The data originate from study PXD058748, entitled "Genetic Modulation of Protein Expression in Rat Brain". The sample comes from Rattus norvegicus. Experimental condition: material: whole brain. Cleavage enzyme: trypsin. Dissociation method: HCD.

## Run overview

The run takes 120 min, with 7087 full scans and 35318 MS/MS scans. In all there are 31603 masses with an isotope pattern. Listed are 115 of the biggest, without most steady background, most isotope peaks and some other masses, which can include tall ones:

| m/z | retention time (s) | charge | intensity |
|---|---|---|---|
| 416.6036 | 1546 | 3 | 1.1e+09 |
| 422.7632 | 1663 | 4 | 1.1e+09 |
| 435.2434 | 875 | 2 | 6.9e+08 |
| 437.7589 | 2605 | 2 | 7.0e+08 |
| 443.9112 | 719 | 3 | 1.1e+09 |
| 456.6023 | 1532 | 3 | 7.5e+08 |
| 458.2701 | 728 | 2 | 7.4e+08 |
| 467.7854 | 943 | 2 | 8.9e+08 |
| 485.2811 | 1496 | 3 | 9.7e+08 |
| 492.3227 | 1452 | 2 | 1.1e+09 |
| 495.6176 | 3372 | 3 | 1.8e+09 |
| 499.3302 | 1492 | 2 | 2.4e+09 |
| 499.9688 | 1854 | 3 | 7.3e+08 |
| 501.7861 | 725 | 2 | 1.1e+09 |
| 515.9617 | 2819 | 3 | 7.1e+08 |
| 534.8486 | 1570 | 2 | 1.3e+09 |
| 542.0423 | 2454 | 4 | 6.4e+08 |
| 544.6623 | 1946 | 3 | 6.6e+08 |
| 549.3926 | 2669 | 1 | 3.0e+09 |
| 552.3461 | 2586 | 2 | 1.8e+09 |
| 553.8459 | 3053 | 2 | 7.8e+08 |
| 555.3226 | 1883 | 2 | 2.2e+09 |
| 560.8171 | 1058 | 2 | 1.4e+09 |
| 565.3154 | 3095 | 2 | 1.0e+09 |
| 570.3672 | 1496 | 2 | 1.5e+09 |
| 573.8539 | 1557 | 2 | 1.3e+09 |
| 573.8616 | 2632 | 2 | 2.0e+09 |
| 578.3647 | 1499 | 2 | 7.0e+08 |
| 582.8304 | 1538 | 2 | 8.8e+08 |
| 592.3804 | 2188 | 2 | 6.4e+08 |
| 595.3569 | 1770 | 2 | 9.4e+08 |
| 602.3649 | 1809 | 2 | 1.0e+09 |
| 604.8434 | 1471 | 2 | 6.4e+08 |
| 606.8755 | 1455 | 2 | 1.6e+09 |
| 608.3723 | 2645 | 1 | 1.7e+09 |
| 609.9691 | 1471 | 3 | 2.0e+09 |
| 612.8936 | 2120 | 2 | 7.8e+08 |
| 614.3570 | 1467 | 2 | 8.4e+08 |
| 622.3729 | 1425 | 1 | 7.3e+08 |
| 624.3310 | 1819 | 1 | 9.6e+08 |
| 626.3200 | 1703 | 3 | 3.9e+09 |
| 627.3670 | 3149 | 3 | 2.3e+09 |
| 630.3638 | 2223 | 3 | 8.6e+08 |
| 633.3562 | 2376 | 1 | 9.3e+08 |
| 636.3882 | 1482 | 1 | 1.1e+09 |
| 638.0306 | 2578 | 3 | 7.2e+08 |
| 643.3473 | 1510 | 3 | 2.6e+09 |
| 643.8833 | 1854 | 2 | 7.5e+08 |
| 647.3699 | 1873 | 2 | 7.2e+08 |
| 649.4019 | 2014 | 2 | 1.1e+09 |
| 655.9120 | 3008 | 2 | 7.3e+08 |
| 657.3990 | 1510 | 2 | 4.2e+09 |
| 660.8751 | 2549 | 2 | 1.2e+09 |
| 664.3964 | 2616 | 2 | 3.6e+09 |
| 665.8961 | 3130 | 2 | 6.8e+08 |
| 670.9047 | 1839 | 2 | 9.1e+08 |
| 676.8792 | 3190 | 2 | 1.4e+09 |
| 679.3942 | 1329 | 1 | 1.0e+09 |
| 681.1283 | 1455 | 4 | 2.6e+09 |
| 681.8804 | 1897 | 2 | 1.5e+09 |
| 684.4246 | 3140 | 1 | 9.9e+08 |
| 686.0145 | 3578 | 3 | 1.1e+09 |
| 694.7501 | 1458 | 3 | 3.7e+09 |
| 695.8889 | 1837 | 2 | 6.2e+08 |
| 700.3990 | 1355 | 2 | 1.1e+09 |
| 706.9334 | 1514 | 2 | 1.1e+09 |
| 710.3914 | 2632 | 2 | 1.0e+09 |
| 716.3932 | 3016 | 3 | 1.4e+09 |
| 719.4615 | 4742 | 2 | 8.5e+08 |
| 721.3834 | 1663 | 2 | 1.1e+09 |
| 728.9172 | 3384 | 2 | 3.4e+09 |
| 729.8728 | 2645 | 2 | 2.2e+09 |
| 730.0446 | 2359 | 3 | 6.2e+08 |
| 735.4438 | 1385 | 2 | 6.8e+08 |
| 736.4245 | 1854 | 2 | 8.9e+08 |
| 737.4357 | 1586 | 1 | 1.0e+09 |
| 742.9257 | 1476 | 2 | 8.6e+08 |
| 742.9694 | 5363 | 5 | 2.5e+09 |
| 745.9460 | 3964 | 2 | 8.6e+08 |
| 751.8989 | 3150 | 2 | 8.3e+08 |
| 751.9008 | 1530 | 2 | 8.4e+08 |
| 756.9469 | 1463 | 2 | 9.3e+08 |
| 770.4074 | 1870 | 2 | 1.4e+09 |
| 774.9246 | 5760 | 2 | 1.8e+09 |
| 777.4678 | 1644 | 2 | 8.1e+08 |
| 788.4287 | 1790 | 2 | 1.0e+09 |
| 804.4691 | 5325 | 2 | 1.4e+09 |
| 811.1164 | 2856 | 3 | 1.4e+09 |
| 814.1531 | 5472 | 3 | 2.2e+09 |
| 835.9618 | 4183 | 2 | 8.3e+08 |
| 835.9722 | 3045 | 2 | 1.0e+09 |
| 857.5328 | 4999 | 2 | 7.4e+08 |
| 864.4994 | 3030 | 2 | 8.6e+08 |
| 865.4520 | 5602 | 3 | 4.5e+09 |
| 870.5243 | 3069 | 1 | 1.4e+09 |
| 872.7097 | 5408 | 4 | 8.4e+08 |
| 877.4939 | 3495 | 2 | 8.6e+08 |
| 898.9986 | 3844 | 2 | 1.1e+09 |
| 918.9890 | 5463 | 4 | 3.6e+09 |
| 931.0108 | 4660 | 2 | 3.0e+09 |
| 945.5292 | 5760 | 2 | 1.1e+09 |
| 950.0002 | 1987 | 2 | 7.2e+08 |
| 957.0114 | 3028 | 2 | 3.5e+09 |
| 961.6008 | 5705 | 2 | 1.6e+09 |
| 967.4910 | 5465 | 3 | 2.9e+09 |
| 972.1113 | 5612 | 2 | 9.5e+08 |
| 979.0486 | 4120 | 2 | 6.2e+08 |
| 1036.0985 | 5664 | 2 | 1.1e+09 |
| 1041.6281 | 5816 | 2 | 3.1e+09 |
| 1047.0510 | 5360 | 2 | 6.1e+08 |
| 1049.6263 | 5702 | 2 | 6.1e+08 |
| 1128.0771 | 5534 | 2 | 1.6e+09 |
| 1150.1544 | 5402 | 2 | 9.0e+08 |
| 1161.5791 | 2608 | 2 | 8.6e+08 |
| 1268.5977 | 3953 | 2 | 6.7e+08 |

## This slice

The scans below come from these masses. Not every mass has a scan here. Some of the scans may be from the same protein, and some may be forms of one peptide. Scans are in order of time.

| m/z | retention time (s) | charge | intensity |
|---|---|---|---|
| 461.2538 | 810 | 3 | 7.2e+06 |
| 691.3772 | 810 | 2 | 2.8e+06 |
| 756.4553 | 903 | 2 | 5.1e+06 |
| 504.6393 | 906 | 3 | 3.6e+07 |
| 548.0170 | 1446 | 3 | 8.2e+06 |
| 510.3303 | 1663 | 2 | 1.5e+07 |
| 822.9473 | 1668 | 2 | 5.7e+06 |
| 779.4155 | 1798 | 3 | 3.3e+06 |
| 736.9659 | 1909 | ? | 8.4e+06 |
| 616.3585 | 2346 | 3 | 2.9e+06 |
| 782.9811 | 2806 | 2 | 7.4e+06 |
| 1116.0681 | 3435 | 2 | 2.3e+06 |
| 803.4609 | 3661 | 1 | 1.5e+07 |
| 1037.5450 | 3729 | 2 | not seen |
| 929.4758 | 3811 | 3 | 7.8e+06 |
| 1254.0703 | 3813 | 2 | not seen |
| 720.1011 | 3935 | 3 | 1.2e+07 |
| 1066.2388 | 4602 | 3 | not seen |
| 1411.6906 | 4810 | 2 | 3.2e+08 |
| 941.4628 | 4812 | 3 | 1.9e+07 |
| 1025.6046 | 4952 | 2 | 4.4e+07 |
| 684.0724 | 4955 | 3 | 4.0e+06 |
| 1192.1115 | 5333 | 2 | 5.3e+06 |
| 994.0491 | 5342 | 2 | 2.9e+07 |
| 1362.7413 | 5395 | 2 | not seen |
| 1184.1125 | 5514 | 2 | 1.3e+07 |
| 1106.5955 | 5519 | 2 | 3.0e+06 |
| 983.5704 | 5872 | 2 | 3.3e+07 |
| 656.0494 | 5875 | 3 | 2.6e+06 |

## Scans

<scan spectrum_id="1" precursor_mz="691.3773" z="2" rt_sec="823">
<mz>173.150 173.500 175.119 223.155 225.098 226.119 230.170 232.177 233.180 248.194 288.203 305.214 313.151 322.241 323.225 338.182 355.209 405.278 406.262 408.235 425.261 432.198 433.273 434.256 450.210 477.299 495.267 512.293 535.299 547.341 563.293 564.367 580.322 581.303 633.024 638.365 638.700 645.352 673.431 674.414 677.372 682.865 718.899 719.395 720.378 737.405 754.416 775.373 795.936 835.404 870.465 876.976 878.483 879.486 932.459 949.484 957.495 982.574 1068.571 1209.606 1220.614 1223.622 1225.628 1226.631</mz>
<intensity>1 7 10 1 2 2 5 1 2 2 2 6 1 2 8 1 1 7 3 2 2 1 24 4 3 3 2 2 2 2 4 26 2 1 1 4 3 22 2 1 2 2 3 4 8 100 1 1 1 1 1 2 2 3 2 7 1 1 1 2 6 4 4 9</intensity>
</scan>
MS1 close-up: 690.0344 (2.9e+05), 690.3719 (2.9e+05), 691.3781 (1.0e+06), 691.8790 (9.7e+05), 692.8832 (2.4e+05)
Interpretation: [+304.2071]-QPDPQSHLR
Posterior probability: 0.99
Protein: Calpastatin (Cast, P27321)
Fragment matches: [(175.119, "y(1)"), (288.203, "y(2)"), (425.261, "y(3)"), (512.293, "y(4)"), (737.405, "y(6)"), (949.484, "y(8)"), (433.273, "b(1)"), (645.352, "b(3)"), (870.465, "b(5)"), (957.495, "b(6)"), (408.235, "y(3)-NH3"), (495.267, "y(4)-NH3"), (719.395, "y(6)-H2O"), (720.378, "y(6)-NH3"), (835.404, "y(7)-NH3"), (932.459, "y(8)-NH3"), (405.278, "a(1)"), (682.865, "parent-NH3++"), (225.098, "internal-SH"), (226.119, "internal-PQ"), (313.151, "internal-PQS"), (338.182, "internal-SHL"), (450.210, "internal-PQSH"), (563.293, "internal-PQSHL"), (305.214, "intact tag")]

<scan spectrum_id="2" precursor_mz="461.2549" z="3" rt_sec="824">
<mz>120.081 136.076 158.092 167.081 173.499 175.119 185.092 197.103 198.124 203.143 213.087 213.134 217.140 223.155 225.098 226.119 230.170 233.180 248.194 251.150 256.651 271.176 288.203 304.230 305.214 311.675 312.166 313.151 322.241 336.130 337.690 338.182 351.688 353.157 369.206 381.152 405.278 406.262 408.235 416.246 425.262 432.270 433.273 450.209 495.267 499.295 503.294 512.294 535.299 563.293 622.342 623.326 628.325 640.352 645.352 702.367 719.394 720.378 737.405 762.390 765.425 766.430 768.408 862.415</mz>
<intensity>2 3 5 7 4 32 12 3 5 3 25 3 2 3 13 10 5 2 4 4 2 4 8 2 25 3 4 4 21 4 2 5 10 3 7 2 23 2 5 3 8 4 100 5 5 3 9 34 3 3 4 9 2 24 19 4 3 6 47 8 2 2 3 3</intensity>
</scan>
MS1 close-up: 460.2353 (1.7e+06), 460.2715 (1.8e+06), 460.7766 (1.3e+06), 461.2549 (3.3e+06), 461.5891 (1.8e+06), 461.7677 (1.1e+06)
Same neutral mass as scan 1, at another charge and at about the same time. Shared peaks include scan 1's b(1), b(3), y(1), y(2), y(3), y(4) and y(6).
Interpretation: [+304.2071]-QPDPQSHLR
Posterior probability: 0.99
Protein: Calpastatin (Cast, P27321)
Fragment matches: [(175.119, "y(1)"), (288.203, "y(2)"), (425.262, "y(3)"), (213.134, "y(3)++"), (512.294, "y(4)"), (256.651, "y(4)++"), (640.352, "y(5)"), (737.405, "y(6)"), (369.206, "y(6)++"), (433.273, "b(1)"), (645.352, "b(3)"), (158.092, "y(1)-NH3"), (271.176, "y(2)-NH3"), (408.235, "y(3)-NH3"), (495.267, "y(4)-NH3"), (622.342, "y(5)-H2O"), (623.326, "y(5)-NH3"), (311.675, "y(5)-H2O++"), (312.166, "y(5)-NH3++"), (719.394, "y(6)-H2O"), (720.378, "y(6)-NH3"), (628.325, "b(3)-NH3"), (405.278, "a(1)"), (185.092, "internal-PD-CO"), (197.103, "internal-SH-CO"), (198.124, "internal-PQ-CO"), (213.087, "internal-PD"), (223.155, "internal-HL-CO"), (225.098, "internal-SH"), (226.119, "internal-PQ"), (251.150, "internal-HL"), (313.151, "internal-PQS"), (338.182, "internal-SHL"), (353.157, "internal-QSH"), (450.209, "internal-PQSH"), (563.293, "internal-PQSHL"), (305.214, "intact tag")]

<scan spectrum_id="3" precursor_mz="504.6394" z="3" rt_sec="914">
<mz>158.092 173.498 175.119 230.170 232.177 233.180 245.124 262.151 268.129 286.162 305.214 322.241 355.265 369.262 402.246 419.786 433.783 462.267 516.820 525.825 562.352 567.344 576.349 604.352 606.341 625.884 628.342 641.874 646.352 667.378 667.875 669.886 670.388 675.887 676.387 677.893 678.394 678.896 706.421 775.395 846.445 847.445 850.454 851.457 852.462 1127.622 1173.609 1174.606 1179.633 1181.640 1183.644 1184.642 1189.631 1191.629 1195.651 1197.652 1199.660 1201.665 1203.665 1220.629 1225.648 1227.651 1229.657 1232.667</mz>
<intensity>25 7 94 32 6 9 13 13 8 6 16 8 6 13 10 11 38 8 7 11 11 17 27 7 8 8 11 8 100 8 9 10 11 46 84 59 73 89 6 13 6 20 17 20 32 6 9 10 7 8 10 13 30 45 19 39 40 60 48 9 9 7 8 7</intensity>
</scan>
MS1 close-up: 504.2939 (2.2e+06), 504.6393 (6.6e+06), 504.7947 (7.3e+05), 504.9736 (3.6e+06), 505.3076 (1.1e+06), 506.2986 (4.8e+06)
Interpretation: [+304.2071]-K[+304.2071]EPSTVSR
Posterior probability: 0.99
Protein: Microtubule-associated protein 2 (Map2, P15146)
Fragment matches: [(175.119, "y(1)"), (262.151, "y(2)"), (462.267, "y(4)"), (646.352, "y(6)"), (775.395, "y(7)"), (369.262, "b(1)++"), (433.783, "b(2)++"), (525.825, "b(4)++"), (576.349, "b(5)++"), (625.884, "b(6)++"), (158.092, "y(1)-NH3"), (245.124, "y(2)-NH3"), (628.342, "y(6)-H2O"), (516.820, "b(4)-H2O++"), (567.344, "b(5)-H2O++"), (305.214, "intact tag")]

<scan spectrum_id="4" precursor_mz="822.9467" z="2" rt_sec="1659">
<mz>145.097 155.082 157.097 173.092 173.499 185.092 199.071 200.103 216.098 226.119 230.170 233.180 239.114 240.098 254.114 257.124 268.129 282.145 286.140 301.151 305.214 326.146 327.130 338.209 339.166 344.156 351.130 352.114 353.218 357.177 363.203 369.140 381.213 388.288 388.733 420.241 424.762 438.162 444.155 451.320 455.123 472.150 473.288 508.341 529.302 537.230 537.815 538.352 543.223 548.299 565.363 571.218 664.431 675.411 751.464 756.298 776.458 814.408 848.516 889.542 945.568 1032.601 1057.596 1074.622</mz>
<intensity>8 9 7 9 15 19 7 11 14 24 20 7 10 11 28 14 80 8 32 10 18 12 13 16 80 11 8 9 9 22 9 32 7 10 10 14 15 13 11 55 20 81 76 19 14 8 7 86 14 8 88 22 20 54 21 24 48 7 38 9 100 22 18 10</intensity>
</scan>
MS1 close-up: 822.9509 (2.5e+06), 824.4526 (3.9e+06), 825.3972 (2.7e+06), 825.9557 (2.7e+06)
Interpretation: [+42.0106]-AATAQQSPPSVGGK[+304.2071]
Posterior probability: 0.99
Protein: THUMP domain containing 1 (AABR07005588.1, A0ABK0LET2)
Fragment matches: [(451.320, "y(1)"), (508.341, "y(2)"), (565.363, "y(3)"), (664.431, "y(4)"), (751.464, "y(5)"), (848.516, "y(6)"), (945.568, "y(7)"), (473.288, "y(7)++"), (1032.601, "y(8)"), (185.092, "b(2)"), (286.140, "b(3)"), (357.177, "b(4)"), (268.129, "b(3)-H2O"), (339.166, "b(4)-H2O"), (157.097, "a(2)"), (145.097, "internal-AT-CO"), (155.082, "internal-AT-H2O"), (173.092, "internal-AT"), (200.103, "internal-AQ"), (216.098, "internal-QS"), (257.124, "internal-QQ"), (282.145, "internal-SPP"), (301.151, "internal-TAQ"), (326.146, "internal-QQS-H2O"), (344.156, "internal-QQS"), (381.213, "internal-PPSV"), (305.214, "intact tag")]

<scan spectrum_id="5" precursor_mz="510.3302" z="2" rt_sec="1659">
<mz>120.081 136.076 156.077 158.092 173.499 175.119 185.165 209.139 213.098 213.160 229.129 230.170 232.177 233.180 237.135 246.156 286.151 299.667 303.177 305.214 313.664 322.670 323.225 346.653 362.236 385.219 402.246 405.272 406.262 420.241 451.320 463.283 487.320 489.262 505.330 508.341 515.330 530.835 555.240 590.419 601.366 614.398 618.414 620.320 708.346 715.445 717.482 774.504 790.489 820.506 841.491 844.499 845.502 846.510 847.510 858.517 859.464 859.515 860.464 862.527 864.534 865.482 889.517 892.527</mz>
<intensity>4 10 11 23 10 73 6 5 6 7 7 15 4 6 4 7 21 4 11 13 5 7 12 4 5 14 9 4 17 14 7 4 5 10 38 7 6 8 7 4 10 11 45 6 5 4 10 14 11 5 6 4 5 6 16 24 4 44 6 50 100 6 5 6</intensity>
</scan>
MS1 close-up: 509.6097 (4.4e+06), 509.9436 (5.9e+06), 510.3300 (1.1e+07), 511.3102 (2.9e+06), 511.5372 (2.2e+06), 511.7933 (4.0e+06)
Interpretation: [+304.2071]-TVLVGAR
Posterior probability: 0.99
Protein: BTB/POZ domain-containing protein 17 (Btbd17, A6HKJ0)
Fragment matches: [(175.119, "y(1)"), (246.156, "y(2)"), (303.177, "y(3)"), (402.246, "y(4)"), (515.330, "y(5)"), (614.398, "y(6)"), (406.262, "b(1)"), (505.330, "b(2)"), (618.414, "b(3)"), (717.482, "b(4)"), (774.504, "b(5)"), (158.092, "y(1)-NH3"), (229.129, "y(2)-NH3"), (286.151, "y(3)-NH3"), (385.219, "y(4)-NH3"), (487.320, "b(2)-H2O"), (590.419, "a(3)"), (305.214, "intact tag")]

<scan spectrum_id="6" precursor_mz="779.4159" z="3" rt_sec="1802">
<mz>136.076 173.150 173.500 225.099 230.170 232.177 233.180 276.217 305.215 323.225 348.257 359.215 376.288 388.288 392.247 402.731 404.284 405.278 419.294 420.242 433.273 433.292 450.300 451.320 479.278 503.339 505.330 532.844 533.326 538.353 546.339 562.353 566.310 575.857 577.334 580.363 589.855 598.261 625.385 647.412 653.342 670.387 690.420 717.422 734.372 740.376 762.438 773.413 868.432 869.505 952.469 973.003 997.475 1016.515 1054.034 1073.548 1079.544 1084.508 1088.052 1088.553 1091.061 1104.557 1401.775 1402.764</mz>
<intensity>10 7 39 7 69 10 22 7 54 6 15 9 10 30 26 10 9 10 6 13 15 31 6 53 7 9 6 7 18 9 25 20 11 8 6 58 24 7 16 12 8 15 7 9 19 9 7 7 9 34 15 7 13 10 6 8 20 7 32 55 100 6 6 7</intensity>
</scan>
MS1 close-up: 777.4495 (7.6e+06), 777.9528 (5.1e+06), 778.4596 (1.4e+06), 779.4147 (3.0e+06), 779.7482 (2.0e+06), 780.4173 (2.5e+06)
Interpretation: [+304.2071]-SSSSSQESLNRPFSSK[+304.2071]
Posterior probability: 0.99
Protein: CLIP-associating protein 2 (Clasp2, Q99JD4)
Fragment matches: [(451.320, "y(1)"), (538.353, "y(2)"), (625.385, "y(3)"), (869.505, "y(5)"), (670.387, "y(9)++"), (973.003, "y(15)++"), (392.247, "b(1)"), (479.278, "b(2)"), (566.310, "b(3)"), (653.342, "b(4)"), (740.376, "b(5)"), (868.432, "b(6)"), (997.475, "b(7)"), (1084.508, "b(8)"), (734.372, "b(11)++"), (773.413, "parent-H2O+++"), (305.215, "intact tag")]

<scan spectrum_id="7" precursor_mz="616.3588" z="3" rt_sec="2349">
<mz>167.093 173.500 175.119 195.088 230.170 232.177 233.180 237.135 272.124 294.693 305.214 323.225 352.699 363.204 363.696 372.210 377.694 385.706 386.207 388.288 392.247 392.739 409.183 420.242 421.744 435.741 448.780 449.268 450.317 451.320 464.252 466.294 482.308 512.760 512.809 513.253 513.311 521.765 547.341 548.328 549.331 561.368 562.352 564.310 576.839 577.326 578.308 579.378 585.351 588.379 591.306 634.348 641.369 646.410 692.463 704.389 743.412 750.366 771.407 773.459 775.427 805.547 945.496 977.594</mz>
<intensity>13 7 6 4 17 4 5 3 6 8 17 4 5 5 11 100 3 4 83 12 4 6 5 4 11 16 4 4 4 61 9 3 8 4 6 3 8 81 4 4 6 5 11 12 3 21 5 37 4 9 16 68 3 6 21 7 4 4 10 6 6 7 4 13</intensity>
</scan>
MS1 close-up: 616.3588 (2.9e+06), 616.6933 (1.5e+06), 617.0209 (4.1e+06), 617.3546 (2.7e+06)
Interpretation: [+304.2071]-SGQGHVGDILQK[+304.2071]
Posterior probability: 0.99
Protein: RING finger protein 112 (Rnf112, O70418)
Fragment matches: [(451.320, "y(1)"), (579.378, "y(2)"), (692.463, "y(3)"), (805.547, "y(4)"), (977.594, "y(6)"), (392.247, "b(1)"), (449.268, "b(2)"), (577.326, "b(3)"), (634.348, "b(4)"), (771.407, "b(5)"), (386.207, "b(5)++"), (435.741, "b(6)++"), (464.252, "b(7)++"), (521.765, "b(8)++"), (578.308, "b(9)++"), (561.368, "y(2)-H2O"), (562.352, "y(2)-NH3"), (377.694, "b(5)-NH3++"), (512.760, "b(8)-H2O++"), (513.253, "b(8)-NH3++"), (549.331, "a(3)"), (743.412, "a(5)"), (167.093, "internal-GH-CO"), (195.088, "internal-GH"), (237.135, "internal-HV"), (272.124, "internal-VGD"), (409.183, "internal-HVGD"), (305.214, "intact tag")]
Likely co-fragmented peptide: [+304.2071]-DGNLASTLGQHK[+304.2071], charge 3, m/z 617.02; its peaks: y(2) 588.379, b(3) 591.306, b(4) 704.389, y(4) 773.459, b(5) 775.427

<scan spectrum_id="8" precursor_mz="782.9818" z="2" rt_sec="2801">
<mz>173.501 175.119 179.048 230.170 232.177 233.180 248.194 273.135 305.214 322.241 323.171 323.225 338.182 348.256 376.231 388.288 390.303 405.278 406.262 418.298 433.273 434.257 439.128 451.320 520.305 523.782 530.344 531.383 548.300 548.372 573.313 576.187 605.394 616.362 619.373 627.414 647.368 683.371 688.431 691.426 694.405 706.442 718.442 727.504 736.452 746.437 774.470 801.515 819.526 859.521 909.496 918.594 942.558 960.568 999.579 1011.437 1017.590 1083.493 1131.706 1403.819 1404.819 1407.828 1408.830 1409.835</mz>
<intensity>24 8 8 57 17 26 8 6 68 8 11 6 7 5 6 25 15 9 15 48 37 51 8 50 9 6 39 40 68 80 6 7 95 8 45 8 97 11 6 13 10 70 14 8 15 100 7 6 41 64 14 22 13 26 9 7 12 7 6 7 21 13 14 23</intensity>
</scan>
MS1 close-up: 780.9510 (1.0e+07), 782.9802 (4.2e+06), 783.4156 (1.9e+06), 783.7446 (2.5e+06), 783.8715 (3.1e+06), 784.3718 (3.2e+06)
Interpretation: [+304.2071]-ENVVLTGPK[+304.2071]
Posterior probability: 0.99
Protein: 3'-5' RNA helicase YTHDC2 (Ythdc2, A0A8I5ZKH1)
Fragment matches: [(451.320, "y(1)"), (548.372, "y(2)"), (605.394, "y(3)"), (706.442, "y(4)"), (819.526, "y(5)"), (918.594, "y(6)"), (1131.706, "y(8)"), (434.257, "b(1)"), (548.300, "b(2)"), (647.368, "b(3)"), (746.437, "b(4)"), (859.521, "b(5)"), (960.568, "b(6)"), (1017.590, "b(7)"), (688.431, "y(4)-H2O"), (801.515, "y(5)-H2O"), (942.558, "b(6)-H2O"), (999.579, "b(7)-H2O"), (406.262, "a(1)"), (520.305, "a(2)"), (619.373, "a(3)"), (718.442, "a(4)"), (774.470, "parent-NH3++"), (305.214, "intact tag")]

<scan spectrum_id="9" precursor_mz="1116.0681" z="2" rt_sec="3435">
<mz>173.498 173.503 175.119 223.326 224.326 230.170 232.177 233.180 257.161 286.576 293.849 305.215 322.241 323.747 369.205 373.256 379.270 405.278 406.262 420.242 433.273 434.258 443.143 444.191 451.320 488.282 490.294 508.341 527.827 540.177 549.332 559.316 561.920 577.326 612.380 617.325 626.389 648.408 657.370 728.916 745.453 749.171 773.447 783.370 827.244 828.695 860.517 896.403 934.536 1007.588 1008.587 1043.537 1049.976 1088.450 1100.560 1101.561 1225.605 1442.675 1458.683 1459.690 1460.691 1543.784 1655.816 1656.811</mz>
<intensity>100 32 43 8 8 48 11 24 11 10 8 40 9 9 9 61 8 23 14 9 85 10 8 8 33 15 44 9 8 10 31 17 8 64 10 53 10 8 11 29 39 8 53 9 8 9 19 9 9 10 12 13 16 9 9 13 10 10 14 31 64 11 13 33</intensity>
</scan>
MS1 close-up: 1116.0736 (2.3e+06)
Interpretation: [+304.2071]-QGSPVPTC[+57.0215]GPLTDEDVVR
Posterior probability: 0.99
Protein: tRNA-dihydrouridine(47) synthase [NAD(P)(+)]-like (Dus3l, Q3KRC5)
Fragment matches: [(175.119, "y(1)"), (373.256, "y(3)"), (488.282, "y(4)"), (617.325, "y(5)"), (1043.537, "y(9)"), (1100.560, "y(10)"), (1458.683, "y(13)"), (433.273, "b(1)"), (490.294, "b(2)"), (577.326, "b(3)"), (773.447, "b(5)"), (257.161, "y(2)-NH3"), (559.316, "b(3)-H2O"), (405.278, "a(1)"), (549.332, "a(3)"), (745.453, "a(5)"), (305.215, "intact tag")]

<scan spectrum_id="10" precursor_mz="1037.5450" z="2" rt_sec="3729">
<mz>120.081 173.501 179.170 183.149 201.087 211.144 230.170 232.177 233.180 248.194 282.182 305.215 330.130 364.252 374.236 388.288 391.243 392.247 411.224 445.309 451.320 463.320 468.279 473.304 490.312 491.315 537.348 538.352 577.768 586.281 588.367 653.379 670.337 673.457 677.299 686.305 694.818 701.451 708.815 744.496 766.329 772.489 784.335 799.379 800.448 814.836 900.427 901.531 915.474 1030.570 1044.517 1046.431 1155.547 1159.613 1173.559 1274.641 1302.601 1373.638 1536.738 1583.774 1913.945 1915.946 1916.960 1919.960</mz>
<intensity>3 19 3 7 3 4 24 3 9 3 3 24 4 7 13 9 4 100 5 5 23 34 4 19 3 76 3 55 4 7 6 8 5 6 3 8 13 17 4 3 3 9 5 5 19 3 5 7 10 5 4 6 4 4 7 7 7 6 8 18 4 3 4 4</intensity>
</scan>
Interpretation: [+304.2071]-SVPLAEEEDFDSK[+304.2071]
Posterior probability: 0.99
Protein: non-specific serine/threonine protein kinase (Ttbk1, A0A8I5ZQS3)
Fragment matches: [(451.320, "y(1)"), (538.352, "y(2)"), (653.379, "y(3)"), (800.448, "y(4)"), (915.474, "y(5)"), (1044.517, "y(6)"), (1173.559, "y(7)"), (1302.601, "y(8)"), (1373.638, "y(9)"), (1583.774, "y(11)"), (392.247, "b(1)"), (491.315, "b(2)"), (588.367, "b(3)"), (701.451, "b(4)"), (772.489, "b(5)"), (901.531, "b(6)"), (1030.570, "b(7)"), (1159.613, "b(8)"), (1274.641, "b(9)"), (1536.738, "b(11)"), (1155.547, "y(7)-H2O"), (473.304, "b(2)-H2O"), (364.252, "a(1)"), (463.320, "a(2)"), (673.457, "a(4)"), (744.496, "a(5)"), (183.149, "internal-PL-CO"), (201.087, "internal-AE"), (211.144, "internal-PL"), (282.182, "internal-PLA"), (330.130, "internal-AEE"), (411.224, "internal-PLAE"), (120.081, "F immonium"), (305.215, "intact tag")]

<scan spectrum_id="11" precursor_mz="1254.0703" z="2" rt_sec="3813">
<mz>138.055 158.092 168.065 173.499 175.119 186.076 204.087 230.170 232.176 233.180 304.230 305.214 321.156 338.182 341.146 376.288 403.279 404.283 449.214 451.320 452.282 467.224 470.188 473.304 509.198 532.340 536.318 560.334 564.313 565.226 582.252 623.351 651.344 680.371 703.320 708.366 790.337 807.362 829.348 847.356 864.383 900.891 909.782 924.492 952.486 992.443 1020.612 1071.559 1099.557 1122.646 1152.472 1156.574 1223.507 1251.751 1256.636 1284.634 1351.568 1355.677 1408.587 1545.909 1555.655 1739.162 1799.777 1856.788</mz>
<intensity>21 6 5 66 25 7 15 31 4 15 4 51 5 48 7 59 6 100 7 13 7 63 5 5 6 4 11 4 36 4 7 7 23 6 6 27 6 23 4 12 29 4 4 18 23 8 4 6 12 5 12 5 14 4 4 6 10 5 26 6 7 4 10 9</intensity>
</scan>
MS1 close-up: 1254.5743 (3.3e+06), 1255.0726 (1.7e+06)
Interpretation: [+304.2071]-VC[+57.0215]SGPFFGGAAC[+57.0215]QGPQDEYR
Posterior probability: 0.99
Protein: Adhesion G protein-coupled receptor B1 (Adgrb1, C0HL12)
Fragment matches: [(175.119, "y(1)"), (338.182, "y(2)"), (467.224, "y(3)"), (582.252, "y(4)"), (807.362, "y(6)"), (864.383, "y(7)"), (992.443, "y(8)"), (1152.472, "y(9)"), (1223.507, "y(10)"), (1351.568, "y(12)"), (1408.587, "y(13)"), (1555.655, "y(14)"), (1799.777, "y(16)"), (1856.788, "y(17)"), (404.283, "b(1)"), (564.313, "b(2)"), (651.344, "b(3)"), (708.366, "b(4)"), (952.486, "b(6)"), (1099.557, "b(7)"), (1156.574, "b(8)"), (1284.634, "b(10)"), (1355.677, "b(11)"), (158.092, "y(1)-NH3"), (321.156, "y(2)-NH3"), (449.214, "y(3)-H2O"), (565.226, "y(4)-NH3"), (790.337, "y(6)-NH3"), (847.356, "y(7)-NH3"), (376.288, "a(1)"), (536.318, "a(2)"), (623.351, "a(3)"), (680.371, "a(4)"), (924.492, "a(6)"), (1071.559, "a(7)"), (1256.636, "a(10)"), (341.146, "internal-PQD"), (470.188, "internal-PQDE"), (305.214, "intact tag")]

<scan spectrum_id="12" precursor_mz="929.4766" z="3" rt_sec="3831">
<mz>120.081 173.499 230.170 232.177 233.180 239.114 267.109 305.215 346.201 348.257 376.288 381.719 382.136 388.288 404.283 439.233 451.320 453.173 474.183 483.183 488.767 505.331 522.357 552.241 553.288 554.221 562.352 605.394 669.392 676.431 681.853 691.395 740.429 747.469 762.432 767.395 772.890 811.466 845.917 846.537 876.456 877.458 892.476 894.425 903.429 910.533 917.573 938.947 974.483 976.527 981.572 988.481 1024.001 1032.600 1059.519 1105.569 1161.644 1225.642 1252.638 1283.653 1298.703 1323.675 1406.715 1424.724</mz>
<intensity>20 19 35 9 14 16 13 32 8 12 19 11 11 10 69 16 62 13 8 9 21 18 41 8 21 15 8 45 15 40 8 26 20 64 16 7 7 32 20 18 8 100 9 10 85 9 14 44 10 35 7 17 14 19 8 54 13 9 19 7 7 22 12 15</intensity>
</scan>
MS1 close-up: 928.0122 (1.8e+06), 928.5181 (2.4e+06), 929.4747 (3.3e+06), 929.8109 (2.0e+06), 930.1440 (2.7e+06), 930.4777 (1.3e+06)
Interpretation: [+304.2071]-VTGEADVEFATHEDAVAAM[+15.9949]AK[+304.2071]
Posterior probability: 0.95
Protein: Heterogeneous nuclear ribonucleoprotein H2 (Hnrnph2, Q6AY09)
Fragment matches: [(451.320, "y(1)"), (522.357, "y(2)"), (669.392, "y(3)"), (740.429, "y(4)"), (811.466, "y(5)"), (910.533, "y(6)"), (981.572, "y(7)"), (1225.642, "y(9)"), (681.853, "y(10)++"), (404.283, "b(1)"), (505.331, "b(2)"), (562.352, "b(3)"), (691.395, "b(4)"), (762.432, "b(5)"), (877.458, "b(6)"), (976.527, "b(7)"), (1105.569, "b(8)"), (1252.638, "b(9)"), (1323.675, "b(10)"), (1424.724, "b(11)"), (845.917, "b(13)++"), (903.429, "b(14)++"), (938.947, "b(15)++"), (988.481, "b(16)++"), (1024.001, "b(17)++"), (1059.519, "b(18)++"), (605.394, "y(3)-CH4SO"), (676.431, "y(4)-CH4SO"), (747.469, "y(5)-CH4SO"), (846.537, "y(6)-CH4SO"), (917.573, "y(7)-CH4SO"), (1032.600, "y(8)-CH4SO"), (1161.644, "y(9)-CH4SO"), (1298.703, "y(10)-CH4SO"), (1406.715, "b(11)-H2O"), (894.425, "b(14)-H2O++"), (376.288, "a(1)"), (239.114, "internal-TH"), (267.109, "internal-HE"), (382.136, "internal-HED"), (453.173, "internal-HEDA"), (483.183, "internal-THED"), (120.081, "F immonium"), (305.215, "intact tag")]

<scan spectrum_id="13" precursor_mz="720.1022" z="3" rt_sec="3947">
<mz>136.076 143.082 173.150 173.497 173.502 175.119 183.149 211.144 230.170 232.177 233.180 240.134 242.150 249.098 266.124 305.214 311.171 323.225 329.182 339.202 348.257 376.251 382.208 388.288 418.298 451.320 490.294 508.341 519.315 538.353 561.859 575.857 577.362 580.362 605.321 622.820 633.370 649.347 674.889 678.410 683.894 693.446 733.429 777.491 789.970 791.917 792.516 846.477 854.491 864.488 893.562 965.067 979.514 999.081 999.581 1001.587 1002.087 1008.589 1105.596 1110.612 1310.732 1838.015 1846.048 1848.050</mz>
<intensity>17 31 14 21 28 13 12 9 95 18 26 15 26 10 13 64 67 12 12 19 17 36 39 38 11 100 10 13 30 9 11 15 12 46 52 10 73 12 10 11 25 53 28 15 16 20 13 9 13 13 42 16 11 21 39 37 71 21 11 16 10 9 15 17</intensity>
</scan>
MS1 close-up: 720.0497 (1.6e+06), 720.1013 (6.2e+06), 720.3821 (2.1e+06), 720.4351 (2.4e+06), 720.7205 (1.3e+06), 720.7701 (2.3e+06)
Interpretation: [+304.2071]-ANDK[+304.2071]LDTVLEK[+304.2071]
Posterior probability: 0.99
Protein: Microtubule-associated protein 2 (Map2, P15146)
Fragment matches: [(451.320, "y(1)"), (580.362, "y(2)"), (693.446, "y(3)"), (792.516, "y(4)"), (893.562, "y(5)"), (1008.589, "y(6)"), (777.491, "y(8)++"), (376.251, "b(1)"), (490.294, "b(2)"), (605.321, "b(3)"), (519.315, "b(4)++"), (575.857, "b(5)++"), (633.370, "b(6)++"), (683.894, "b(7)++"), (733.429, "b(8)++"), (789.970, "b(9)++"), (854.491, "b(10)++"), (674.889, "b(7)-H2O++"), (348.257, "a(1)"), (305.214, "intact tag")]

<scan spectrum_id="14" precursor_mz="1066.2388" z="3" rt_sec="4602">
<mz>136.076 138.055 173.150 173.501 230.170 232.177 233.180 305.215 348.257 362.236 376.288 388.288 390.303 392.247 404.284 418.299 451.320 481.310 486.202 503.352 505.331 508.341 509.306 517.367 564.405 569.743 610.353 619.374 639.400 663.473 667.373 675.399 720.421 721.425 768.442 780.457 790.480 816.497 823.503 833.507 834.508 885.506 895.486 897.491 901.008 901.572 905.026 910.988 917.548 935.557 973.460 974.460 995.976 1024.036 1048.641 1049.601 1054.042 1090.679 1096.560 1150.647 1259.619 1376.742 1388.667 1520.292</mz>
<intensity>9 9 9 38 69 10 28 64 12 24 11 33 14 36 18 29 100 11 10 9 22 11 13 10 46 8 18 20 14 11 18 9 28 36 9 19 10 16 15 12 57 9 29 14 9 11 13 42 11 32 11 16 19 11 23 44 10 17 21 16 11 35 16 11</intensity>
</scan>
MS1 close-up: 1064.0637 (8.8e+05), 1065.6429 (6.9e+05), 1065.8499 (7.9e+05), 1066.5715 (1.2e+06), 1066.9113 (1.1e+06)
Interpretation: [+304.2071]-GFTGIDSNYEK[+304.2071]PETPEC[+57.0215]VLK[+304.2071]
Posterior probability: 0.99
Protein: 3'-phosphoadenosine 5'-phosphosulfate synthase 2 (Papss2, F7FL77)
Fragment matches: [(451.320, "y(1)"), (564.405, "y(2)"), (663.473, "y(3)"), (823.503, "y(4)"), (1049.601, "y(6)"), (1150.647, "y(7)"), (1376.742, "y(9)"), (905.026, "y(10)++"), (362.236, "b(1)"), (509.306, "b(2)"), (610.353, "b(3)"), (667.373, "b(4)"), (780.457, "b(5)"), (895.486, "b(6)"), (1096.560, "b(8)"), (1259.619, "b(9)"), (1388.667, "b(10)"), (910.988, "b(11)++"), (1024.036, "b(13)++"), (481.310, "a(2)"), (486.202, "internal-PEC[+57.0215]V"), (136.076, "Y immonium"), (305.215, "intact tag")]

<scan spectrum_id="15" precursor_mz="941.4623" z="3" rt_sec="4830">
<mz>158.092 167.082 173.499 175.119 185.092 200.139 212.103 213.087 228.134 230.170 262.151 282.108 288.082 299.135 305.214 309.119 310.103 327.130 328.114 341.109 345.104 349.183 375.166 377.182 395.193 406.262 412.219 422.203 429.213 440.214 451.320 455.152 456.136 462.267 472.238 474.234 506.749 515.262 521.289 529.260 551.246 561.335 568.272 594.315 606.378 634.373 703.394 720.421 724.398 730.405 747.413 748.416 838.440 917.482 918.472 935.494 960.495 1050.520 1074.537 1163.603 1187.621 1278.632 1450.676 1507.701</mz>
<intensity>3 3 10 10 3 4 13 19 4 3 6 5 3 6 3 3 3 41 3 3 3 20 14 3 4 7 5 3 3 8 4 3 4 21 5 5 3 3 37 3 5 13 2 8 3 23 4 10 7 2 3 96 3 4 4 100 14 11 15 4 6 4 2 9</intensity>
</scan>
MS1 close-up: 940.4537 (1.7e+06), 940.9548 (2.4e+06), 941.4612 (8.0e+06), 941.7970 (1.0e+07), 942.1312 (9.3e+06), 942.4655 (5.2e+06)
Interpretation: [+304.2071]-TDLNPDNLQGGDDLDPNYVLSSR
Posterior probability: 0.99
Protein: Creatine kinase B-type (Ckb, P07335)
Fragment matches: [(175.119, "y(1)"), (262.151, "y(2)"), (349.183, "y(3)"), (462.267, "y(4)"), (561.335, "y(5)"), (724.398, "y(6)"), (838.440, "y(7)"), (935.494, "y(8)"), (1050.520, "y(9)"), (1163.603, "y(10)"), (1278.632, "y(11)"), (1450.676, "y(13)"), (1507.701, "y(14)"), (406.262, "b(1)"), (521.289, "b(2)"), (634.373, "b(3)"), (748.416, "b(4)"), (960.495, "b(6)"), (1074.537, "b(7)"), (1187.621, "b(8)"), (158.092, "y(1)-NH3"), (917.482, "y(8)-H2O"), (918.472, "y(8)-NH3"), (730.405, "b(4)-H2O"), (606.378, "a(3)"), (720.421, "a(4)"), (185.092, "internal-PD-CO"), (200.139, "internal-LN-CO"), (212.103, "internal-NP"), (213.087, "internal-PD"), (228.134, "internal-LN"), (288.082, "internal-GDD"), (327.130, "internal-NPD"), (345.104, "internal-GGDD"), (375.166, "internal-PNY"), (377.182, "internal-NYV"), (440.214, "internal-DLNP"), (474.234, "internal-PNYV"), (568.272, "internal-PDNLQ"), (305.214, "intact tag")]

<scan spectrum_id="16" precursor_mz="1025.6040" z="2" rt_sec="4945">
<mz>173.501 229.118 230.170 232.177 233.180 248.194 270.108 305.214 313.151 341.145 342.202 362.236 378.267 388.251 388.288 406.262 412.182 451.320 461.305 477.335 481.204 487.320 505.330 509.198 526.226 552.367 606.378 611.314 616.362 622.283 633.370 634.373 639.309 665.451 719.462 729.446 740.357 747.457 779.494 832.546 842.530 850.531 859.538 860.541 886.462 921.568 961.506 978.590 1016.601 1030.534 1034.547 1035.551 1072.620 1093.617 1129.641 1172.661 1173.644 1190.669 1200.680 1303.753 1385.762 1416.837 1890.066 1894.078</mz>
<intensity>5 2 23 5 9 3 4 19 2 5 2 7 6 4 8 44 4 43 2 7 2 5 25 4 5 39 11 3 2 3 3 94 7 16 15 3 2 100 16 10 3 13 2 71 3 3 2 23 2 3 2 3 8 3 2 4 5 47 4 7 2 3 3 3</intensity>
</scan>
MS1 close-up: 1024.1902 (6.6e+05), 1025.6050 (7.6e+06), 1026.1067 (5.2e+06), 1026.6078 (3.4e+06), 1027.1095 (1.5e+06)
Interpretation: [+304.2071]-TVELLPDGAANLTK[+304.2071]
Posterior probability: 0.99
Protein: Coiled-coil domain-containing protein 22 (Ccdc22, P86182)
Fragment matches: [(451.320, "y(1)"), (552.367, "y(2)"), (665.451, "y(3)"), (779.494, "y(4)"), (850.531, "y(5)"), (921.568, "y(6)"), (978.590, "y(7)"), (1093.617, "y(8)"), (1190.669, "y(9)"), (1303.753, "y(10)"), (1416.837, "y(11)"), (406.262, "b(1)"), (505.330, "b(2)"), (634.373, "b(3)"), (747.457, "b(4)"), (860.541, "b(5)"), (1072.620, "b(7)"), (1129.641, "b(8)"), (1200.680, "b(9)"), (1385.762, "b(11)"), (1172.661, "y(9)-H2O"), (1173.644, "y(9)-NH3"), (487.320, "b(2)-H2O"), (616.362, "b(3)-H2O"), (729.446, "b(4)-H2O"), (842.530, "b(5)-H2O"), (378.267, "a(1)"), (477.335, "a(2)"), (606.378, "a(3)"), (719.462, "a(4)"), (832.546, "a(5)"), (1016.601, "parent-H2O++"), (229.118, "internal-VE"), (270.108, "internal-PDG"), (341.145, "internal-PDGA"), (342.202, "internal-VEL"), (412.182, "internal-PDGAA"), (526.226, "internal-PDGAAN"), (305.214, "intact tag")]

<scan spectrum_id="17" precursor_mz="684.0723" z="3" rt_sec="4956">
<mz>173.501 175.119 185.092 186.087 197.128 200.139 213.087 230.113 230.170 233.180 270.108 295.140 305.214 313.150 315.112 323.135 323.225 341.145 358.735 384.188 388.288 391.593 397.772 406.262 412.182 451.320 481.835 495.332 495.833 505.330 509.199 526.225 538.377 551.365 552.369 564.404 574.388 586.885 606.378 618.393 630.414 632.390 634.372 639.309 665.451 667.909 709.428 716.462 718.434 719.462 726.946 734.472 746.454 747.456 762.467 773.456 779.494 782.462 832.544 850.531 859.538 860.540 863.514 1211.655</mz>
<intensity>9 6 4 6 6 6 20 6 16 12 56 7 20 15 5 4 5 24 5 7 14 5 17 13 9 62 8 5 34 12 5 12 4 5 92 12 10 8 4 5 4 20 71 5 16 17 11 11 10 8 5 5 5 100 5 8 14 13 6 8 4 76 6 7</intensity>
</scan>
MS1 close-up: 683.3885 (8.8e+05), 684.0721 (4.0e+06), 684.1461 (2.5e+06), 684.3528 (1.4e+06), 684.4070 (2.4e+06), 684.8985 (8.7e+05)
The same neutral mass as scan 16, at another charge and at about the same time. The peaks in common include that scan's b(3), b(4), b(5), y(1), y(2), y(3), y(4) and y(5).
Interpretation: [+304.2071]-TVELLPDGAANLTK[+304.2071]
Posterior probability: 0.99
Protein: Coiled-coil domain-containing protein 22 (Ccdc22, P86182)
Fragment matches: [(451.320, "y(1)"), (552.369, "y(2)"), (665.451, "y(3)"), (779.494, "y(4)"), (850.531, "y(5)"), (406.262, "b(1)"), (505.330, "b(2)"), (634.372, "b(3)"), (747.456, "b(4)"), (860.540, "b(5)"), (762.467, "y(4)-NH3"), (606.378, "a(3)"), (719.462, "a(4)"), (832.544, "a(5)"), (185.092, "internal-PD-CO"), (186.087, "internal-AN"), (213.087, "internal-PD"), (270.108, "internal-PDG"), (341.145, "internal-PDGA"), (412.182, "internal-PDGAA"), (526.225, "internal-PDGAAN"), (305.214, "intact tag")]

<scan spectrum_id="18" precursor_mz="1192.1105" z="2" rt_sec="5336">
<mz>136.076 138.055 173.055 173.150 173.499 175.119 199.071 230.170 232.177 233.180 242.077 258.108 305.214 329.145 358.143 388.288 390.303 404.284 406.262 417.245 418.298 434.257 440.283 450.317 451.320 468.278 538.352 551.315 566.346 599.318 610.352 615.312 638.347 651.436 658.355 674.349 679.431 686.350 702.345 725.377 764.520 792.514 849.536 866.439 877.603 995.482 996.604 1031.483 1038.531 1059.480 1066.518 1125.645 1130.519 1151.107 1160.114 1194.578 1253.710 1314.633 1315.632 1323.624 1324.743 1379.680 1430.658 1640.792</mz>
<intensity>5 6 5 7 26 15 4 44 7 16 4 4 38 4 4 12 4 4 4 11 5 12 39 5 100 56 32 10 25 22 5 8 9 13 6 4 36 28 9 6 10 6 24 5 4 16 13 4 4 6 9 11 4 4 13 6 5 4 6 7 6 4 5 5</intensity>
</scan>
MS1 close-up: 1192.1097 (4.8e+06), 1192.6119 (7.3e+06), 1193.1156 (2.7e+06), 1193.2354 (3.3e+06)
Interpretation: [+304.2071]-YMSPM[+15.9949]EAQEFGILDK[+304.2071]
Posterior probability: 0.95
Protein: ATP-dependent Clp protease proteolytic subunit (Clpp, A6KQT9)
Fragment matches: [(451.320, "y(1)"), (566.346, "y(2)"), (679.431, "y(3)"), (792.514, "y(4)"), (849.536, "y(5)"), (996.604, "y(6)"), (1125.645, "y(7)"), (1253.710, "y(8)"), (1324.743, "y(9)"), (468.278, "b(1)"), (599.318, "b(2)"), (686.350, "b(3)"), (1059.480, "b(6)"), (1130.519, "b(7)"), (866.439, "b(5)-CH4SO"), (995.482, "b(6)-CH4SO"), (1066.518, "b(7)-CH4SO"), (1194.578, "b(8)-CH4SO"), (1323.624, "b(9)-CH4SO"), (1640.792, "b(12)-CH4SO"), (440.283, "a(1)"), (658.355, "a(3)"), (1031.483, "a(6)"), (1160.114, "parent-CH4SO++"), (258.108, "internal-QE"), (329.145, "internal-EAQ"), (136.076, "Y immonium"), (305.214, "intact tag")]

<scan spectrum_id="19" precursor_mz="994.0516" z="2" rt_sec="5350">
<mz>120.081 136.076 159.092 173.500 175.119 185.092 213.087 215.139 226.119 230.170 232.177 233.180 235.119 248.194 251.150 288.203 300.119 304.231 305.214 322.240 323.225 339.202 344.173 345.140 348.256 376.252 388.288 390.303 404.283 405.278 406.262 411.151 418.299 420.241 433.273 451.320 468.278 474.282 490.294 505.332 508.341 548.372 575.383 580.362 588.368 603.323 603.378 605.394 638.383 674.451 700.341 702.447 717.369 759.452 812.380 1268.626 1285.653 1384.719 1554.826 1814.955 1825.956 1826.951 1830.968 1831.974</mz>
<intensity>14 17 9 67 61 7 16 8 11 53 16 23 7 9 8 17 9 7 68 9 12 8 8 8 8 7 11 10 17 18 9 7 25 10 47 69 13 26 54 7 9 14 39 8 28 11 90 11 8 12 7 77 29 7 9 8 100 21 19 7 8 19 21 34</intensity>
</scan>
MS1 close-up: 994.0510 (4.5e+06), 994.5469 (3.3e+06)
Interpretation: [+304.2071]-QGIVPAGLTENELWR
Posterior probability: 0.99
Protein: Sideroflexin-1 (Sfxn1, Q63965)
Fragment matches: [(175.119, "y(1)"), (474.282, "y(3)"), (603.323, "y(4)"), (717.369, "y(5)"), (1285.653, "y(11)"), (1384.719, "y(12)"), (1554.826, "y(14)"), (433.273, "b(1)"), (490.294, "b(2)"), (603.378, "b(3)"), (702.447, "b(4)"), (344.173, "y(2)-NH3"), (700.341, "y(5)-NH3"), (1268.626, "y(11)-NH3"), (405.278, "a(1)"), (575.383, "a(3)"), (674.451, "a(4)"), (215.139, "internal-LT"), (226.119, "internal-PAG"), (339.202, "internal-PAGL"), (345.140, "internal-TEN"), (159.092, "W immonium"), (305.214, "intact tag")]

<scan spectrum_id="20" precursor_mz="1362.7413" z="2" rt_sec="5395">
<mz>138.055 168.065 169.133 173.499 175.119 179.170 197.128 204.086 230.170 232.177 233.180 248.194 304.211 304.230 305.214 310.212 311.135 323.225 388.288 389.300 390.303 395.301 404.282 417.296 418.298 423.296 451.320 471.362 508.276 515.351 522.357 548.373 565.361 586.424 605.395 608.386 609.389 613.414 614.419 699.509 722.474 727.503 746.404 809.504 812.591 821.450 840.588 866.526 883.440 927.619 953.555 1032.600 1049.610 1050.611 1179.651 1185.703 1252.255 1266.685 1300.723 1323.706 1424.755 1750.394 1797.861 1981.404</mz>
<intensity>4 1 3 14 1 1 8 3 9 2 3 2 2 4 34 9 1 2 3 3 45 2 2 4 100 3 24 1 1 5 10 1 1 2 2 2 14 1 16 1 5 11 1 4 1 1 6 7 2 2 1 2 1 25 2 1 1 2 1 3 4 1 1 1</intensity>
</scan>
Interpretation: [+304.2071]-IPVLLSEEDTGSEPSGSLSAK[+304.2071]
Posterior probability: 0.99
Protein: non-specific serine/threonine protein kinase (Ttbk1, A0A8I5ZQS3)
Fragment matches: [(451.320, "y(1)"), (522.357, "y(2)"), (609.389, "y(3)"), (722.474, "y(4)"), (809.504, "y(5)"), (866.526, "y(6)"), (953.555, "y(7)"), (1050.611, "y(8)"), (1179.651, "y(9)"), (1266.685, "y(10)"), (1323.706, "y(11)"), (1424.755, "y(12)"), (1797.861, "y(15)"), (418.298, "b(1)"), (515.351, "b(2)"), (614.419, "b(3)"), (727.503, "b(4)"), (840.588, "b(5)"), (927.619, "b(6)"), (1185.703, "b(8)"), (1300.723, "b(9)"), (1032.600, "y(8)-H2O"), (390.303, "a(1)"), (586.424, "a(3)"), (699.509, "a(4)"), (812.591, "a(5)"), (169.133, "internal-PV-CO"), (197.128, "internal-PV"), (310.212, "internal-PVL"), (423.296, "internal-PVLL"), (305.214, "intact tag")]

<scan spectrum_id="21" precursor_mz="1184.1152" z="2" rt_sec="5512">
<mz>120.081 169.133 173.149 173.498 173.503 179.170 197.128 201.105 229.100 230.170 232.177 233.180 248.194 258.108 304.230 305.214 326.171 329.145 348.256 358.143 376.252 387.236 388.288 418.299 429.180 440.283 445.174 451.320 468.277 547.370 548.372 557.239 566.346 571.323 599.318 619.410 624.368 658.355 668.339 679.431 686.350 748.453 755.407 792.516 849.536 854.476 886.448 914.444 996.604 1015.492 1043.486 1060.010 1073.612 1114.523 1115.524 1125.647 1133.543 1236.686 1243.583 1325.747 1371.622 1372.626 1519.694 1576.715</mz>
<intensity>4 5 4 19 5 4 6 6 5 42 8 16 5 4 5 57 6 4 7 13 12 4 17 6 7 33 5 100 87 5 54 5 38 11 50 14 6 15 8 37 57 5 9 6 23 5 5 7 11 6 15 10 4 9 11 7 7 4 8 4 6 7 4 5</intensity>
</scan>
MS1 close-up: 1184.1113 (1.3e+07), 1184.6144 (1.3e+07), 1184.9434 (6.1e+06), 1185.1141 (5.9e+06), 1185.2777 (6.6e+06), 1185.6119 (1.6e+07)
Against scan 18, the neutral mass is about 15.99 Da lighter. Shared peaks include scan 18's b(3), y(1), y(2), y(3), y(4), y(5), y(6) and y(7). Moved by the same mass: that scan's b(6) to 1043.486, b(7) to 1114.523.
Interpretation: [+304.2071]-YMSPMEAQEFGILDK[+304.2071]
Posterior probability: 0.99
Protein: ATP-dependent Clp protease proteolytic subunit (Clpp, A6KQT9)
Fragment matches: [(451.320, "y(1)"), (566.346, "y(2)"), (679.431, "y(3)"), (792.516, "y(4)"), (849.536, "y(5)"), (996.604, "y(6)"), (1125.647, "y(7)"), (468.277, "b(1)"), (599.318, "b(2)"), (686.350, "b(3)"), (914.444, "b(5)"), (1043.486, "b(6)"), (1114.523, "b(7)"), (1371.622, "b(9)"), (1236.686, "y(8)-NH3"), (668.339, "b(3)-H2O"), (440.283, "a(1)"), (571.323, "a(2)"), (658.355, "a(3)"), (886.448, "a(5)"), (1015.492, "a(6)"), (201.105, "internal-PM-CO"), (229.100, "internal-PM"), (258.108, "internal-QE"), (329.145, "internal-EAQ"), (358.143, "internal-PME"), (429.180, "internal-PMEA"), (445.174, "internal-SPME"), (557.239, "internal-PMEAQ"), (120.081, "F immonium"), (305.214, "intact tag"), (1115.524, "b(7) M+1"), (1372.626, "b(9) M+1")]

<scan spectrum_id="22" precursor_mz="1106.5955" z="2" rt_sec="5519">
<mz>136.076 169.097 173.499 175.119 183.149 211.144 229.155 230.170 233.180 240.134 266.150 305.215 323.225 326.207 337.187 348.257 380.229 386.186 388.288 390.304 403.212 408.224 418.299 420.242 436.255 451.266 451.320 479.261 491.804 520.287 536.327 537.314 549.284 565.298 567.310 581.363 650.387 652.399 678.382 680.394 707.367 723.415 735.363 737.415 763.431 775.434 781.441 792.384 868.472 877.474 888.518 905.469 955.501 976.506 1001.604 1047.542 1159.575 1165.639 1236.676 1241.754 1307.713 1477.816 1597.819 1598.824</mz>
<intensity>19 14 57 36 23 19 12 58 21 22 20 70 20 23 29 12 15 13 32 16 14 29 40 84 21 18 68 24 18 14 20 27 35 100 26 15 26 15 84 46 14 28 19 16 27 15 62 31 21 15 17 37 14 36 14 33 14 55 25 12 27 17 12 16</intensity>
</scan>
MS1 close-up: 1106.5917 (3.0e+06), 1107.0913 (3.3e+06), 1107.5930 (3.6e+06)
Interpretation: [+304.2071]-DEWGLAAPISPGPLTPMR
Posterior probability: 0.99
Protein: Microtubule-associated protein 2 (Map2, P15146)
Fragment matches: [(175.119, "y(1)"), (403.212, "y(3)"), (868.472, "y(8)"), (955.501, "y(9)"), (1165.639, "y(11)"), (1236.676, "y(12)"), (1307.713, "y(13)"), (1477.816, "y(15)"), (420.242, "b(1)"), (549.284, "b(2)"), (735.363, "b(3)"), (792.384, "b(4)"), (905.469, "b(5)"), (976.506, "b(6)"), (1047.542, "b(7)"), (386.186, "y(3)-NH3"), (707.367, "a(3)"), (877.474, "a(5)"), (240.134, "internal-AAP"), (305.215, "intact tag")]

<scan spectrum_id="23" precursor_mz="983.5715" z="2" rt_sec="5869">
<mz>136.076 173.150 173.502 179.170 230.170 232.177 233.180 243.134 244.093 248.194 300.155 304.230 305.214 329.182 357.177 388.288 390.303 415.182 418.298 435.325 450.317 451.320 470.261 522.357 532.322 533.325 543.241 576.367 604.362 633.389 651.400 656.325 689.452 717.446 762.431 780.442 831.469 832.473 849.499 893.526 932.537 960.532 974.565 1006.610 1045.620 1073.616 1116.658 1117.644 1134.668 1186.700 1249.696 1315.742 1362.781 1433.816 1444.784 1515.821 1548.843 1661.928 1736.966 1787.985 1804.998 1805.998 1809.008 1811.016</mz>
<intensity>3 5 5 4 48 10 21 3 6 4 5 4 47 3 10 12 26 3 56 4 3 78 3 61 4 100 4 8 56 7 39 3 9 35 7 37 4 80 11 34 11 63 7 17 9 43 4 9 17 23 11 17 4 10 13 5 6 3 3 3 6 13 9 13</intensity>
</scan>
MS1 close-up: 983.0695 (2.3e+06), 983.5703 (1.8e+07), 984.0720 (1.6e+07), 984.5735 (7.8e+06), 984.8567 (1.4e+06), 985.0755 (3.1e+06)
Interpretation: [+304.2071]-LDALDQLLEEAK[+304.2071]
Posterior probability: 0.99
Protein: ADP-ribosylation factor-binding protein GGA3 (Gga3, A0A0G2JV04)
Fragment matches: [(451.320, "y(1)"), (522.357, "y(2)"), (651.400, "y(3)"), (780.442, "y(4)"), (893.526, "y(5)"), (1006.610, "y(6)"), (1134.668, "y(7)"), (1249.696, "y(8)"), (1362.781, "y(9)"), (1433.816, "y(10)"), (1548.843, "y(11)"), (418.298, "b(1)"), (533.325, "b(2)"), (604.362, "b(3)"), (717.446, "b(4)"), (832.473, "b(5)"), (960.532, "b(6)"), (1073.616, "b(7)"), (1186.700, "b(8)"), (1315.742, "b(9)"), (1444.784, "b(10)"), (1515.821, "b(11)"), (633.389, "y(3)-H2O"), (762.431, "y(4)-H2O"), (1116.658, "y(7)-H2O"), (1117.644, "y(7)-NH3"), (390.303, "a(1)"), (576.367, "a(3)"), (689.452, "a(4)"), (932.537, "a(6)"), (1045.620, "a(7)"), (974.565, "parent-H2O++"), (243.134, "internal-LE"), (244.093, "internal-DQ"), (300.155, "internal-DAL"), (357.177, "internal-LDQ"), (415.182, "internal-DALD"), (470.261, "internal-LDQL"), (305.214, "intact tag")]

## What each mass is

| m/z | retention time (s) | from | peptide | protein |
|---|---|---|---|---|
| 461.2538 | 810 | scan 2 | [+304.2071]-QPDPQSHLR | Cast |
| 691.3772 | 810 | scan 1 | [+304.2071]-QPDPQSHLR | Cast |
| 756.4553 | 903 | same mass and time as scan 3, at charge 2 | [+304.2071]-K[+304.2071]EPSTVSR | Map2 |
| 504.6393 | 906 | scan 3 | [+304.2071]-K[+304.2071]EPSTVSR | Map2 |
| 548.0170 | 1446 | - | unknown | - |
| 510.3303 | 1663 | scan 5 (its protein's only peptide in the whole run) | [+304.2071]-TVLVGAR | Btbd17 (rests on one peptide) |
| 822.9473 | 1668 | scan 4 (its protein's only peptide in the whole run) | [+42.0106]-AATAQQSPPSVGGK[+304.2071] | THUMP domain containing 1 (A0ABK0LET2) (rests on one peptide) |
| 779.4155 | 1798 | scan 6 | [+304.2071]-SSSSSQESLNRPFSSK[+304.2071] | Clasp2 |
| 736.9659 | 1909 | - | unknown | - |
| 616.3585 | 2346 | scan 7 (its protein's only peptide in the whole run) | [+304.2071]-SGQGHVGDILQK[+304.2071] | Rnf112 (rests on one peptide) |
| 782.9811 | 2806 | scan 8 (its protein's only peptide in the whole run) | [+304.2071]-ENVVLTGPK[+304.2071] | Ythdc2 (rests on one peptide) |
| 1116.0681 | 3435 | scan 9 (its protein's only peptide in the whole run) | [+304.2071]-QGSPVPTC[+57.0215]GPLTDEDVVR | Dus3l (rests on one peptide) |
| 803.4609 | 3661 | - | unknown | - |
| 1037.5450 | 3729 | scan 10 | [+304.2071]-SVPLAEEEDFDSK[+304.2071] | Ttbk1 |
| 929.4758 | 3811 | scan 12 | [+304.2071]-VTGEADVEFATHEDAVAAM[+15.9949]AK[+304.2071] | Hnrnph2 |
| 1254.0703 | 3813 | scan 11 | [+304.2071]-VC[+57.0215]SGPFFGGAAC[+57.0215]QGPQDEYR | Adgrb1 |
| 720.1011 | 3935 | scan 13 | [+304.2071]-ANDK[+304.2071]LDTVLEK[+304.2071] | Map2 |
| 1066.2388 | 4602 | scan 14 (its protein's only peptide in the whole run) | [+304.2071]-GFTGIDSNYEK[+304.2071]PETPEC[+57.0215]VLK[+304.2071] | Papss2 (rests on one peptide) |
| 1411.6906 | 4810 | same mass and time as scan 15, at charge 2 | [+304.2071]-TDLNPDNLQGGDDLDPNYVLSSR | Ckb |
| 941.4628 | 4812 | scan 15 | [+304.2071]-TDLNPDNLQGGDDLDPNYVLSSR | Ckb |
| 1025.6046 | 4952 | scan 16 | [+304.2071]-TVELLPDGAANLTK[+304.2071] | Ccdc22 |
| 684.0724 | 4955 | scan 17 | [+304.2071]-TVELLPDGAANLTK[+304.2071] | Ccdc22 |
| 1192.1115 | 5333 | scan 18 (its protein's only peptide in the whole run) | [+304.2071]-YMSPM[+15.9949]EAQEFGILDK[+304.2071] | Clpp (rests on one peptide) |
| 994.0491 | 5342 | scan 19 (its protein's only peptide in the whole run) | [+304.2071]-QGIVPAGLTENELWR | Sfxn1 (rests on one peptide) |
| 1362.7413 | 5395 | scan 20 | [+304.2071]-IPVLLSEEDTGSEPSGSLSAK[+304.2071] | Ttbk1 |
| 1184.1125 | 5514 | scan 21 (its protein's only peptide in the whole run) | [+304.2071]-YMSPMEAQEFGILDK[+304.2071] | Clpp (rests on one peptide) |
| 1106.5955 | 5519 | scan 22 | [+304.2071]-DEWGLAAPISPGPLTPMR | Map2 |
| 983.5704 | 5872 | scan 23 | [+304.2071]-LDALDQLLEEAK[+304.2071] | Gga3 |
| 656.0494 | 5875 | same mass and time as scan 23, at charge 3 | [+304.2071]-LDALDQLLEEAK[+304.2071] | Gga3 |

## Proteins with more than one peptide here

- Scans 3, 13 and 22: 3 peptides of Microtubule-associated protein 2 (Map2, P15146). These scans cover residues 276-293, 959-969 and 1455-1462 of its 1861 residues.
- Scans 10 and 20: 2 peptides of non-specific serine/threonine protein kinase (Ttbk1, A0A8I5ZQS3). These scans cover residues 530-542 and 1141-1161 of its 1400 residues.